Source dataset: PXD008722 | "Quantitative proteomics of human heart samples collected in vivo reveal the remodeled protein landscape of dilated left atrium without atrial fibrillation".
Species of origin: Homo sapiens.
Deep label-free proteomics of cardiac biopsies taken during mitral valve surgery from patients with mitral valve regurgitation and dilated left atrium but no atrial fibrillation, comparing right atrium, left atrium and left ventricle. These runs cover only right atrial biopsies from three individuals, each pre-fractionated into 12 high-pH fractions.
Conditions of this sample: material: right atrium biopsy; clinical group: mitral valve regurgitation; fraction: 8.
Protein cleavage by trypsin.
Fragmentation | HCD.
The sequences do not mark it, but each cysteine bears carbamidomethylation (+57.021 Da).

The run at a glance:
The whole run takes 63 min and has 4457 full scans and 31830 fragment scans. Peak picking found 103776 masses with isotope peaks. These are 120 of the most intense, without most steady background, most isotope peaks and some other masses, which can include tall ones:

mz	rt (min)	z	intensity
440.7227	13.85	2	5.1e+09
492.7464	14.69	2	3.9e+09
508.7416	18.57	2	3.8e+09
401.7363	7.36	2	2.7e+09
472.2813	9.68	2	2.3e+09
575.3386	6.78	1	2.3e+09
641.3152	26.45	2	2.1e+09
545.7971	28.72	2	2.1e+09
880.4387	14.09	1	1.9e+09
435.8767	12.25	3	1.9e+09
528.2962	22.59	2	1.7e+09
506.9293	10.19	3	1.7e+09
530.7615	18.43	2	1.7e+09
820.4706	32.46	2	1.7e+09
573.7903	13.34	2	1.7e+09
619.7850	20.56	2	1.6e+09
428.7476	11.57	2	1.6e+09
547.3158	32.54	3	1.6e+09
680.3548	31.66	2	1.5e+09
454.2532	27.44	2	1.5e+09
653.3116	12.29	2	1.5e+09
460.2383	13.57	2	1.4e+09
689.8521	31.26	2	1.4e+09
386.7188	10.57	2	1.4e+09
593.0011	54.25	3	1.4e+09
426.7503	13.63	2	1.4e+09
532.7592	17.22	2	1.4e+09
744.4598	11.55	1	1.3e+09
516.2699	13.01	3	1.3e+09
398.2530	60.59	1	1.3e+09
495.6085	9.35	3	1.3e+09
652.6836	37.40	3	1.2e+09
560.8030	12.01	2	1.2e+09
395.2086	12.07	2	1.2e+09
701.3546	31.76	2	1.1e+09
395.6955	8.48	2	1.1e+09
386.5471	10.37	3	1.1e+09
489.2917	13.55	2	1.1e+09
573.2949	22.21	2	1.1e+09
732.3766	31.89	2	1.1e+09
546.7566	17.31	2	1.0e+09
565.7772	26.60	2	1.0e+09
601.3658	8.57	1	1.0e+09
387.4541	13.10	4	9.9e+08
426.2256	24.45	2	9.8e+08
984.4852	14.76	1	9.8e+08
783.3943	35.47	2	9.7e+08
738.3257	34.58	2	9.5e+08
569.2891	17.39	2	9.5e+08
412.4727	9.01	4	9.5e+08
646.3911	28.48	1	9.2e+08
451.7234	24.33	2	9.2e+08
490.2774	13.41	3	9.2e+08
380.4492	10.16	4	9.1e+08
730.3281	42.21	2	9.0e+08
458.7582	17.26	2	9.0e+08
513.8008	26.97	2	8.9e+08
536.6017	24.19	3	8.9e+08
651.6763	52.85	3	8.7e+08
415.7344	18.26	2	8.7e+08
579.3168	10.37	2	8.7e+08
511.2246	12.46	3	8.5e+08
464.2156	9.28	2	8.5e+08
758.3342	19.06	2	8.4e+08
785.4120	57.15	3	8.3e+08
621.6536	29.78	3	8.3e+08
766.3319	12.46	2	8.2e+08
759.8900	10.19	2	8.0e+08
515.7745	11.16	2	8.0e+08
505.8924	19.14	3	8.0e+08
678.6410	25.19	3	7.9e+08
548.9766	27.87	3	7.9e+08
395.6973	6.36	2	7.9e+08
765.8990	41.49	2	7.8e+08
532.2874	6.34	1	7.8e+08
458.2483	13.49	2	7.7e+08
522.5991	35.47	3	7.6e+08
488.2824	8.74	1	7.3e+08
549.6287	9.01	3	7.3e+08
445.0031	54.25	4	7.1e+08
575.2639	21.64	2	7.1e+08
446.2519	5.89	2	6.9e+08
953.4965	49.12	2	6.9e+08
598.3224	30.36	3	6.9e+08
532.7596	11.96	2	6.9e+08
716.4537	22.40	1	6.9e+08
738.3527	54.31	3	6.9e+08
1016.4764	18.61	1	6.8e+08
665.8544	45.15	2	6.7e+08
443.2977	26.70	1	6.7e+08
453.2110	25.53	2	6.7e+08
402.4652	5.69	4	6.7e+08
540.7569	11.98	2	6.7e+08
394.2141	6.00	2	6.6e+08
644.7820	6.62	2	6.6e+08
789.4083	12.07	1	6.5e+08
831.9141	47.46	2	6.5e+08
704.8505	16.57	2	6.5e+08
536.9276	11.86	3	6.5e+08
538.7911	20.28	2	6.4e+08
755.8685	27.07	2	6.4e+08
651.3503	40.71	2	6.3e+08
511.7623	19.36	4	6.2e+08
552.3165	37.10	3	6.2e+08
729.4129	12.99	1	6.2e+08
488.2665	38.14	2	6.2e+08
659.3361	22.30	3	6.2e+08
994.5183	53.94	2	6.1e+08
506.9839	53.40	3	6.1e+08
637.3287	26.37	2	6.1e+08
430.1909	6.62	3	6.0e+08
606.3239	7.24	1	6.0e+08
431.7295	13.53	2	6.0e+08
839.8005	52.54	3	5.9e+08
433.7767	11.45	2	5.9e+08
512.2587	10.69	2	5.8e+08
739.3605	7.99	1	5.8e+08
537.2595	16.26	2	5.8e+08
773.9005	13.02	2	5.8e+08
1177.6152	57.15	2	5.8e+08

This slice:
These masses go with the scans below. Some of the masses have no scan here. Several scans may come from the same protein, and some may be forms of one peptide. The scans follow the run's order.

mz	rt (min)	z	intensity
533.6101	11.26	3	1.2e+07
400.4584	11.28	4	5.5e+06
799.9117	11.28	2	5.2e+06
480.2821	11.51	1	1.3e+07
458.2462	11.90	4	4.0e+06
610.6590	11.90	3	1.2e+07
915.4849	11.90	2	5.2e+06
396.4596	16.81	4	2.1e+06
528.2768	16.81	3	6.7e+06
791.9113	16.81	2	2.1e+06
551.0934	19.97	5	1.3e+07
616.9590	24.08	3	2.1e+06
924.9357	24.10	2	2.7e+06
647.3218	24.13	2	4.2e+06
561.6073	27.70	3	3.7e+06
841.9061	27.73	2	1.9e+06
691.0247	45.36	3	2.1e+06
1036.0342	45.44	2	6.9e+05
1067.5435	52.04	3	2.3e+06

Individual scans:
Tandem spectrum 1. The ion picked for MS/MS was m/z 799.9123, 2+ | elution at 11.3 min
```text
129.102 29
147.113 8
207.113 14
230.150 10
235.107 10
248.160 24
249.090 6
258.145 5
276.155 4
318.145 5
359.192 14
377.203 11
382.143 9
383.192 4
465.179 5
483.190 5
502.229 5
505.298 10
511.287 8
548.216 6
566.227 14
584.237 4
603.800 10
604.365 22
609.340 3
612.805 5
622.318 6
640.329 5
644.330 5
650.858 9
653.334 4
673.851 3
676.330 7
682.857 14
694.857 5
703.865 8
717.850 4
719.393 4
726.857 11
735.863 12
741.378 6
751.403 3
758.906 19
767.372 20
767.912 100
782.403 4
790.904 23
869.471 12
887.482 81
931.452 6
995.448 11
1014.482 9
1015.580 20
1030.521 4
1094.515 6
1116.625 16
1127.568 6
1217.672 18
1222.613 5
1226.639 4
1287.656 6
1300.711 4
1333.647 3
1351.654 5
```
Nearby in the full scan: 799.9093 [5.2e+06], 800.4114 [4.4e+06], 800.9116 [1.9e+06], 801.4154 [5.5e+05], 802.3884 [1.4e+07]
Explained peaks: 129.102 y1-H2O | 147.113 y1 | 207.113 a2 | 230.150 y2-H2O | 235.107 b2 | 248.160 y2 | 249.090 internal M[Oxidation]T | 258.145 internal KE | 318.145 b3-CH4SO | 359.192 y3-H2O | 377.203 y3 | 382.143 b3 | 383.192 internal PADV | 465.179 b4-H2O | 483.190 b4 | 505.298 y4 | 511.287 internal PADVK | 566.227 b5-H2O | 584.237 b5 | 604.365 y5 | 609.340 y11++ | 640.329 internal PADVKE | 650.858 y12-CH4SO++ | 673.851 y12-H2O++ | 676.330 b12++ | 682.857 y12++ | 717.850 b13-H2O++ | 719.393 y6 | 726.857 b13++ | 767.912 precursor-CH4SO++ | 790.904 precursor-H2O++ | 869.471 y8-H2O | 887.482 y8 | 931.452 b9-CH4SO | 995.448 b9 | 1015.580 y9 | 1030.521 b10-CH4SO | 1094.515 b10 | 1116.625 y10 | 1217.672 y11 | 1222.613 b11 | 1287.656 b12-CH4SO | 1300.711 y12-CH4SO | 1333.647 b12-H2O | 1351.654 b12
Rank 1: SFM[Oxidation]TTKPADVKETK
Probability: 0.99
Source protein: Cardiomyopathy-associated protein 5 (CMYA5, Q8N3K9)

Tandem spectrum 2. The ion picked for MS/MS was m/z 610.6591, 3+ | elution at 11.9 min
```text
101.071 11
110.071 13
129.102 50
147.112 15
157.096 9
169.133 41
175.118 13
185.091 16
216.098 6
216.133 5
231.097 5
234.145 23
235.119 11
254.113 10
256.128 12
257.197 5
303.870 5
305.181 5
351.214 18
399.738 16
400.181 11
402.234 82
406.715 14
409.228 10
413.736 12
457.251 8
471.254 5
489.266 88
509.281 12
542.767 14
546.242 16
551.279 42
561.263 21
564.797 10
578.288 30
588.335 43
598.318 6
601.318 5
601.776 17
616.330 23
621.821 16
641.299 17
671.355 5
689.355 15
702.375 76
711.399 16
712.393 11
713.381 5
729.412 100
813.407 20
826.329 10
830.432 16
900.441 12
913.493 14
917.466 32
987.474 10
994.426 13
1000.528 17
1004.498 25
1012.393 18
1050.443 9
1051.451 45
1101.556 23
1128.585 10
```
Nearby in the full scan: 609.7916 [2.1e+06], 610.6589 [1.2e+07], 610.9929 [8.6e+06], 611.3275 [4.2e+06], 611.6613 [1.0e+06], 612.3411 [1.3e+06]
Explained peaks: 101.071 Q immonium | 129.102 b2++ | 147.112 y1 | 157.096 internal PS-CO | 185.091 internal PS | 216.098 internal SQ | 216.133 y2-H2O | 231.097 internal ET | 234.145 y2 | 256.128 internal SPA | 257.197 b2 | 305.181 y3 | 400.181 internal PSSQ | 402.234 y4 | 406.715 y8-H2O++ | 413.736 b7++ | 457.251 b8++ | 471.254 y5-H2O | 489.266 y5 | 542.767 y11-NH3++ | 551.279 y11++ | 564.797 b10++ | 588.335 y6 | 598.318 b5-H2O | 616.330 b5 | 621.821 b11++ | 671.355 b12++ | 702.375 y7 | 711.399 b6-H2O | 712.393 b6-NH3 | 729.412 b6 | 813.407 y8-NH3 | 830.432 y8 | 900.441 y9-NH3 | 913.493 b8 | 917.466 y9 | 987.474 y10-NH3 | 1000.528 b9 | 1004.498 y10 | 1101.556 y11 | 1128.585 b10
Rank 1: KKETELPSSQNVSPASK
Probability: 0.99
Source protein: Cardiomyopathy-associated protein 5 (CMYA5, Q8N3K9)

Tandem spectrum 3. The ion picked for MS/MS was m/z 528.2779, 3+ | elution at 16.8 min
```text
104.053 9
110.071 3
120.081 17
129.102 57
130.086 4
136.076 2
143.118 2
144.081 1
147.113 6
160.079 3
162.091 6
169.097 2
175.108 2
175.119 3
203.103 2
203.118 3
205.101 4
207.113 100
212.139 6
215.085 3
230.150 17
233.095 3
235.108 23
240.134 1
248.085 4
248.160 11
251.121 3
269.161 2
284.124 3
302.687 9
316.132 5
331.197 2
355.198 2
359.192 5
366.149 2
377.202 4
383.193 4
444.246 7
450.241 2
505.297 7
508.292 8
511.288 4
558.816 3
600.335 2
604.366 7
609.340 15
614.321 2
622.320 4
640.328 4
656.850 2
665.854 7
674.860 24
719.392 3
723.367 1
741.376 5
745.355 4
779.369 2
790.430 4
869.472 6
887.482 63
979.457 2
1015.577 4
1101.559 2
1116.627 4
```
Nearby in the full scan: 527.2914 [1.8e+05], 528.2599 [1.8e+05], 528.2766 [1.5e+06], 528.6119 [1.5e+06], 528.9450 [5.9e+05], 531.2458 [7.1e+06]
Against scan 1, the neutral mass is about 16.00 Da lighter. The peaks in common include that scan's y3, y4, y5, y6, y8, y9, y10 and y11++. Shifted by that mass, divided by the ion's charge: scan 1's b3 to 366.149, b9 to 979.457, y12++ to 674.860.
Explained peaks: 104.053 M immonium | 120.081 F immonium | 129.102 y1-H2O | 130.086 y1-NH3 | 147.113 y1 | 169.097 internal PA | 175.108 internal TT-CO | 203.103 internal TT | 205.101 internal MT-CO | 207.113 a2 | 215.085 internal MT-H2O | 230.150 y2-H2O | 233.095 internal MT | 235.108 b2 | 248.160 y2 | 284.124 internal PAD | 302.687 y5++ | 331.197 internal TTK | 359.192 y3-H2O | 366.149 b3 | 377.202 y3 | 383.193 internal PADV | 444.246 y8++ | 450.241 y12+++ | 505.297 y4 | 508.292 y9++ | 511.288 internal PADVK | 558.816 y10++ | 600.335 y11-H2O++ | 604.366 y5 | 609.340 y11++ | 640.328 internal PADVKE | 665.854 y12-H2O++ | 674.860 y12++ | 719.392 y6 | 790.430 y7 | 869.472 y8-H2O | 887.482 y8 | 979.457 b9 | 1015.577 y9 | 1116.627 y10
Rank 1: SFMTTKPADVKETK
Probability: 0.99
Source protein: Cardiomyopathy-associated protein 5 (CMYA5, Q8N3K9)

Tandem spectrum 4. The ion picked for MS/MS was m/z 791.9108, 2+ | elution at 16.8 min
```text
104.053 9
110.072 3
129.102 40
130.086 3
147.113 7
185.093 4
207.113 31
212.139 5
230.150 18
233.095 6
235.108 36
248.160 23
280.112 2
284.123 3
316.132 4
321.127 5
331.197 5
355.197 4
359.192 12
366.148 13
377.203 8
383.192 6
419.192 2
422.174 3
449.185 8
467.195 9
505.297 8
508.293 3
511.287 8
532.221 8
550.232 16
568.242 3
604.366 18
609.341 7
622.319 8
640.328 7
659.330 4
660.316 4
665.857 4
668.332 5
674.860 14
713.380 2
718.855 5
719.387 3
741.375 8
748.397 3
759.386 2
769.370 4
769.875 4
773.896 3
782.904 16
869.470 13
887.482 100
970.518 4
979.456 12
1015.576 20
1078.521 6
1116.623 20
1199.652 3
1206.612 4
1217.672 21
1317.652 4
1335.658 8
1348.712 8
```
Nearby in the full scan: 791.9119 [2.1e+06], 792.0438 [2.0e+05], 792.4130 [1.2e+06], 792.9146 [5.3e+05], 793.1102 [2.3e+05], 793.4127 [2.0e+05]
The same neutral mass as scan 3, in a different charge state and at about the same time. Shared peaks include scan 3's y5, y6, y8, y9, y9++, y10, y11++ and y12++.
Explained peaks: 104.053 M immonium | 129.102 y1-H2O | 130.086 y1-NH3 | 147.113 y1 | 207.113 a2 | 230.150 y2-H2O | 233.095 internal MT | 235.108 b2 | 248.160 y2 | 284.123 internal PAD | 331.197 internal TTK | 359.192 y3-H2O | 366.148 b3 | 377.203 y3 | 383.192 internal PADV | 449.185 b4-H2O | 467.195 b4 | 505.297 y4 | 508.293 y9++ | 511.287 internal PADVK | 550.232 b5-H2O | 568.242 b5 | 604.366 y5 | 609.341 y11++ | 640.328 internal PADVKE | 659.330 b12-H2O++ | 665.857 y12-H2O++ | 668.332 b12++ | 674.860 y12++ | 718.855 b13++ | 719.387 y6 | 748.397 y13++ | 782.904 precursor-H2O++ | 869.470 y8-H2O | 887.482 y8 | 979.456 b9 | 1015.576 y9 | 1078.521 b10 | 1116.623 y10 | 1199.652 y11-H2O | 1206.612 b11 | 1217.672 y11 | 1317.652 b12-H2O | 1335.658 b12 | 1348.712 y12
Rank 1: SFMTTKPADVKETK
Probability: 0.99
Source protein: Cardiomyopathy-associated protein 5 (CMYA5, Q8N3K9)

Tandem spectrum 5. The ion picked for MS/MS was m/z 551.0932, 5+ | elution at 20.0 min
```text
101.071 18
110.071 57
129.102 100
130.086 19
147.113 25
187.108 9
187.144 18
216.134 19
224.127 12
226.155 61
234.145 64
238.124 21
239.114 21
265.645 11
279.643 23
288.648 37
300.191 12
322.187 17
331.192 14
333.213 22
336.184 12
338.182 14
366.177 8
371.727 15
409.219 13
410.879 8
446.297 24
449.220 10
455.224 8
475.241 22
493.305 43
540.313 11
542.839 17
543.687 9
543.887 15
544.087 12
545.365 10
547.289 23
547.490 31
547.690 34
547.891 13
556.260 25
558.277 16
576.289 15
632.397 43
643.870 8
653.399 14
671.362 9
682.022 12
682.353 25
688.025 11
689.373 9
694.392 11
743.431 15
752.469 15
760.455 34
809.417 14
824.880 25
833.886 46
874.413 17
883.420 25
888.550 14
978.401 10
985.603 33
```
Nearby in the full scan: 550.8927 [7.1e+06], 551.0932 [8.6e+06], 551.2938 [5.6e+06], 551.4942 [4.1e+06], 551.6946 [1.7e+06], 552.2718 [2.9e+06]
Explained peaks: 101.071 Q immonium | 110.071 H immonium | 129.102 y1-H2O | 130.086 y1-NH3 | 147.113 y1 | 187.108 internal SV | 216.134 y2-H2O | 226.155 internal PK | 234.145 y2 | 238.124 b4++ | 239.114 b2 | 279.643 b5-H2O++ | 288.648 b5++ | 300.191 internal SVL | 333.213 y3 | 336.184 b6-H2O++ | 338.182 b3 | 371.727 y7-H2O++ | 409.219 b7++ | 446.297 y4 | 455.224 b12+++ | 475.241 b4 | 493.305 y9++ | 540.313 internal PKQSV | 542.839 y10++ | 545.365 y5 | 547.289 precursor-H2O^5 | 547.490 precursor-NH3^5 | 547.690 precursor-NH3^5 isotope | 547.891 precursor-NH3^5 2nd isotope | 556.260 b15+++ | 558.277 b5-H2O | 576.289 b5 | 632.397 y6 | 643.870 y12++ | 653.399 internal PKQSVL | 671.362 b6-H2O | 688.025 y19+++ | 689.373 b6 | 694.392 y13++ | 743.431 y7-NH3 | 760.455 y7 | 809.417 y15++ | 824.880 b15-H2O++ | 833.886 b15++ | 874.413 b16-H2O++ | 883.420 b16++ | 888.550 y8 | 985.603 y9
Rank 1: HTVHTIQTSKDDTSDVPKQSVLVSK at M+1
Probability: 0.99
Source protein: Cardiomyopathy-associated protein 5 (CMYA5, Q8N3K9)

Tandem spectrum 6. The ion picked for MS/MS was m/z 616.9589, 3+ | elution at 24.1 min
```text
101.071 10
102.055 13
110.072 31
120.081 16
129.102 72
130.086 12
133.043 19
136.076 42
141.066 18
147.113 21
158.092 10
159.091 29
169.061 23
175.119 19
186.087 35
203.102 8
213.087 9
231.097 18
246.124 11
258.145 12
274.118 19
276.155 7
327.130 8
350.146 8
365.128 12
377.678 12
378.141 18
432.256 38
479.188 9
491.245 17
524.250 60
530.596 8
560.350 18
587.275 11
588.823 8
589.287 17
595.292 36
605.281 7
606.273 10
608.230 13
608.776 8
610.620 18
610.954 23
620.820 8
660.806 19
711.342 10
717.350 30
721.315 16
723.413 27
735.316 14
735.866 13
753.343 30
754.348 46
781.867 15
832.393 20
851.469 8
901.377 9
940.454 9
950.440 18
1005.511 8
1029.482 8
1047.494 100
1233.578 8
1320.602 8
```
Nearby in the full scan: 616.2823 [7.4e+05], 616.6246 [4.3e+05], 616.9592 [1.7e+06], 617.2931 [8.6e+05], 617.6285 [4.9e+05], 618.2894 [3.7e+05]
Explained peaks: 101.071 Q immonium | 102.055 E immonium | 129.102 y1-H2O | 130.086 y1-NH3 | 147.113 y1 | 158.092 a2 | 159.091 W immonium | 169.061 b2-NH3 | 186.087 b2 | 203.102 internal TE-CO | 213.087 internal TE-H2O | 231.097 internal TE | 246.124 y4++ | 258.145 y2-H2O | 274.118 internal SW | 276.155 y2 | 491.245 y4 | 524.250 y9++ | 606.273 y5 | 608.776 y10-NH3++ | 610.954 precursor-H2O+++ | 660.806 y11++ | 717.350 y12++ | 735.316 y6 | 781.867 y13++ | 832.393 y14++ | 950.440 y8 | 1029.482 y9-H2O | 1047.494 y9 | 1233.578 y10 | 1320.602 y11
Rank 1: ANTELSWPSKEDSQEK
Probability: 0.99
Source protein: Cardiomyopathy-associated protein 5 (CMYA5, Q8N3K9)

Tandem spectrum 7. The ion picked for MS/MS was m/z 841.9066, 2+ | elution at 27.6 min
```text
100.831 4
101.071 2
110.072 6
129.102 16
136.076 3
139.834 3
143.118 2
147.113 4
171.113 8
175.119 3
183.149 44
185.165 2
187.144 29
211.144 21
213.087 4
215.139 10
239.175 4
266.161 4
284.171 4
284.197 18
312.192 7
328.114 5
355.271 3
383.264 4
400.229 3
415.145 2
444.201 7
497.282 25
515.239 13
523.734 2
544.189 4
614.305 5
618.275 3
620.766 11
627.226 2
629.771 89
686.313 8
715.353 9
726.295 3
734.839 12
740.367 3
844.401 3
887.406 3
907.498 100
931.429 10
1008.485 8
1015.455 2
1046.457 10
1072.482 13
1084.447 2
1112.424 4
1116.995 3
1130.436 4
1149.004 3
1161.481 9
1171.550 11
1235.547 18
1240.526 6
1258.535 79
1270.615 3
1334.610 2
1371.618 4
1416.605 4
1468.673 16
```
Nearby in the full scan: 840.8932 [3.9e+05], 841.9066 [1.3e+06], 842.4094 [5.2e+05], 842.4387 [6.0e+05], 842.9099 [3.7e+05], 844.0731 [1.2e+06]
Explained peaks: 110.072 H immonium | 129.102 y1-H2O | 143.118 internal VA-CO | 147.113 y1 | 171.113 internal VA | 183.149 internal IP-CO | 187.144 a2 | 211.144 internal IP | 213.087 internal PD | 215.139 b2 | 266.161 y2-H2O | 284.171 y2 | 284.197 a3 | 312.192 b3 | 328.114 internal PDD | 415.145 internal PDDS | 444.201 y3 | 515.239 y4 | 523.734 y9++ | 544.189 internal PDDSE | 614.305 y5 | 620.766 y11-H2O++ | 629.771 y11++ | 686.313 y12++ | 715.353 y6 | 734.839 y13++ | 844.401 y7 | 931.429 y8 | 1046.457 y9 | 1161.481 y10 | 1240.526 y11-H2O | 1258.535 y11 | 1371.618 y12 | 1468.673 y13
Rank 1: TIPLPDDSETVACHK
Probability: 0.99
Source protein: Cardiomyopathy-associated protein 5 (CMYA5, Q8N3K9)

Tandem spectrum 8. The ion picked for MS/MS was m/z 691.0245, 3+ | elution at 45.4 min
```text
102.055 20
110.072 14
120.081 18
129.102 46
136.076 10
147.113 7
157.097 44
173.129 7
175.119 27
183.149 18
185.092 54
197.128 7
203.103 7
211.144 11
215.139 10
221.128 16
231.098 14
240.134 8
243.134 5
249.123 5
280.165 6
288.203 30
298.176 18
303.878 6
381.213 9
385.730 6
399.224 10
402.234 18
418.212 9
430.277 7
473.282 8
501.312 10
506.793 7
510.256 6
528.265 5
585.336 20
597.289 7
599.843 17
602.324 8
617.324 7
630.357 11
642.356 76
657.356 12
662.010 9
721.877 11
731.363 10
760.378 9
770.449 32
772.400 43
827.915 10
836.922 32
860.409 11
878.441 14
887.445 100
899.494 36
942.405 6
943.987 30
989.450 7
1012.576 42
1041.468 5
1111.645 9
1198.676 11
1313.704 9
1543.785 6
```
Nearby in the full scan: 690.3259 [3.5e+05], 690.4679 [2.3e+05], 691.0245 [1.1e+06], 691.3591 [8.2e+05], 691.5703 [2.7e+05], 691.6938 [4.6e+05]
Explained peaks: 102.055 E immonium | 157.097 a2 | 175.119 y1 | 183.149 internal PI-CO | 185.092 b2 | 197.128 internal IT-H2O | 203.103 internal TE-CO | 211.144 internal PI | 215.139 internal IT | 231.098 internal TE | 243.134 internal LE | 280.165 b3-H2O | 288.203 y2 | 298.176 b3 | 381.213 b4-H2O | 385.730 y7++ | 399.224 b4 | 506.793 y9++ | 510.256 b5-H2O | 528.265 b5 | 585.336 y5 | 599.843 y11++ | 642.356 y6 | 657.356 y12++ | 662.010 y18+++ | 721.877 y13++ | 770.449 y7 | 772.400 y14++ | 827.915 b16++ | 836.922 y15++ | 878.441 y16-H2O++ | 887.445 y16++ | 899.494 y8 | 942.405 b9-H2O | 943.987 y17++ | 1012.576 y9 | 1041.468 b10-H2O | 1111.645 y10 | 1198.676 y11 | 1313.704 y12 | 1543.785 y14
Rank 1: SPITETEDSVLEKGPAELR
Probability: 0.99
Source protein: Cardiomyopathy-associated protein 5 (CMYA5, Q8N3K9)

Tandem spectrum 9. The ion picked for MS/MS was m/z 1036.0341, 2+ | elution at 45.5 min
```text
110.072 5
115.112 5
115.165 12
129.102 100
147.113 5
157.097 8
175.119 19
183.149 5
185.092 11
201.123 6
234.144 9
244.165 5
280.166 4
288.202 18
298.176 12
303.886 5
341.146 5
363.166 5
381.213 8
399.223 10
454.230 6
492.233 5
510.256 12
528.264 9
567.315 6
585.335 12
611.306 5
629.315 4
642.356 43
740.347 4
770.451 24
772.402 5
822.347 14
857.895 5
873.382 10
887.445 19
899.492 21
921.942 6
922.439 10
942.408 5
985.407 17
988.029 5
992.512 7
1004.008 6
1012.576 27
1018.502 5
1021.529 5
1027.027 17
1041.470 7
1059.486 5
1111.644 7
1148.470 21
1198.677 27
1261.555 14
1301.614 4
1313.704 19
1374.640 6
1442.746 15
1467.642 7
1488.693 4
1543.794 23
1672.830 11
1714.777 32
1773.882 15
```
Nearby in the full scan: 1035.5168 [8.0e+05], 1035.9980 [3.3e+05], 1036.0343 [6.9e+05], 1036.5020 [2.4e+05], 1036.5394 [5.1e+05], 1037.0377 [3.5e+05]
The same neutral mass as scan 8, in a different charge state and at about the same time. Recurring here: that scan's y8, y9, y10, y11, y12, y14, y14++ and y16++.
Explained peaks: 157.097 a2 | 175.119 y1 | 185.092 b2 | 280.166 b3-H2O | 288.202 y2 | 298.176 b3 | 381.213 b4-H2O | 399.223 b4 | 510.256 b5-H2O | 528.264 b5 | 585.335 y5 | 611.306 b6-H2O | 629.315 b6 | 642.356 y6 | 740.347 b7-H2O | 770.451 y7 | 772.402 y14++ | 873.382 b8 | 887.445 y16++ | 899.492 y8 | 942.408 b9-H2O | 992.512 y18++ | 1012.576 y9 | 1027.027 precursor-H2O++ | 1041.470 b10-H2O | 1059.486 b10 | 1111.644 y10 | 1198.677 y11 | 1301.614 b12 | 1313.704 y12 | 1442.746 y13 | 1543.794 y14 | 1672.830 y15 | 1773.882 y16
Rank 1: SPITETEDSVLEKGPAELR
Probability: 0.99
Source protein: Cardiomyopathy-associated protein 5 (CMYA5, Q8N3K9)

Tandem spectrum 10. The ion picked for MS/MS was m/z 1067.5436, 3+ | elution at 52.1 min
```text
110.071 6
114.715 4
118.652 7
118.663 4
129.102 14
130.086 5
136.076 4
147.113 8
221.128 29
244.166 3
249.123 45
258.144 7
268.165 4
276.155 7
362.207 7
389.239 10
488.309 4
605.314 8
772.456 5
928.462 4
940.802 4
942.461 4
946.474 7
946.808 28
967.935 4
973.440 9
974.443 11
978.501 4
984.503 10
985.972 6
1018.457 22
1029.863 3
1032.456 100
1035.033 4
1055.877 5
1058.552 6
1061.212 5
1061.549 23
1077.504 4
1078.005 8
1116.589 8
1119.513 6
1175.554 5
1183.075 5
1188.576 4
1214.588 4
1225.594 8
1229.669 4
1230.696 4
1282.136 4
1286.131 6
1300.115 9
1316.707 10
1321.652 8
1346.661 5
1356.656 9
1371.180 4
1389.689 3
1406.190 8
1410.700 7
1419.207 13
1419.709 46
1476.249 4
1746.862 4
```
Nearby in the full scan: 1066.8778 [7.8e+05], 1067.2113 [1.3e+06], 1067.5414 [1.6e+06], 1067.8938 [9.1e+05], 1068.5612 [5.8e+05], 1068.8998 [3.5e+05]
Explained peaks: 110.071 H immonium | 129.102 y1-H2O | 130.086 y1-NH3 | 147.113 y1 | 221.128 a2 | 249.123 b2 | 258.144 y2-H2O | 268.165 internal PVA | 276.155 y2 | 362.207 b3 | 389.239 y3 | 488.309 y4 | 772.456 y7 | 942.461 b16++ | 946.808 y25+++ | 984.503 y26+++ | 985.972 b17++ | 1061.212 precursor-H2O+++ | 1061.549 precursor-H2O+++ isotope | 1077.504 b19-NH3++ | 1078.005 b19-NH3++ isotope | 1116.589 y10 | 1214.588 b21++ | 1229.669 y11 | 1286.131 y22++ | 1300.115 b23++ | 1316.707 y12 | 1321.652 y23++ | 1356.656 b24++ | 1371.180 y24++ | 1389.689 b12 | 1406.190 b25++ | 1410.700 y25-H2O++ | 1419.709 y25++ | 1476.249 y26++ | 1746.862 b15
Rank 1: TFLPVALSCRDEIEN[Deamidated]HSLSQEGNLVLEK at M+1
Probability: 0.90
Source protein: Cardiomyopathy-associated protein 5 (CMYA5, Q8N3K9)

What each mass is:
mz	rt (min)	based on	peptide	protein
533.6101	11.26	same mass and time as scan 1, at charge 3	SFM[Oxidation]TTKPADVKETK	CMYA5
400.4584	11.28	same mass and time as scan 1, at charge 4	SFM[Oxidation]TTKPADVKETK	CMYA5
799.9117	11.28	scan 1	SFM[Oxidation]TTKPADVKETK	CMYA5
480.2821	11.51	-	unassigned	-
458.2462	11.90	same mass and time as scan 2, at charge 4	KKETELPSSQNVSPASK	CMYA5
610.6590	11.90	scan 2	KKETELPSSQNVSPASK	CMYA5
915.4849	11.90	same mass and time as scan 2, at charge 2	KKETELPSSQNVSPASK	CMYA5
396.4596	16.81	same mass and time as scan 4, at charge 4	SFMTTKPADVKETK	CMYA5
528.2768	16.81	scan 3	SFMTTKPADVKETK	CMYA5
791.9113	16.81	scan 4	SFMTTKPADVKETK	CMYA5
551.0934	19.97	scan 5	HTVHTIQTSKDDTSDVPKQSVLVSK at M+1	CMYA5
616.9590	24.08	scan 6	ANTELSWPSKEDSQEK	CMYA5
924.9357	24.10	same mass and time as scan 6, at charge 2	ANTELSWPSKEDSQEK	CMYA5
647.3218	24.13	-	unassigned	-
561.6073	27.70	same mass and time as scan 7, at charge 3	TIPLPDDSETVACHK	CMYA5
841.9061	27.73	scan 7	TIPLPDDSETVACHK	CMYA5
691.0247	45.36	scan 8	SPITETEDSVLEKGPAELR	CMYA5
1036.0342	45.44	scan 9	SPITETEDSVLEKGPAELR	CMYA5
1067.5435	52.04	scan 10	TFLPVALSCRDEIEN[Deamidated]HSLSQEGNLVLEK at M+1	CMYA5

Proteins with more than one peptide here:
- Scans 1, 2, 3, 4, 5, 6, 7, 8, 9 and 10: 7 peptides of Cardiomyopathy-associated protein 5 (CMYA5, Q8N3K9). These scans cover residues 1539-1555, 1659-1677, 1868-1881, 2024-2039, 2634-2661, 2846-2870 and 2988-3002 of its 4069 residues.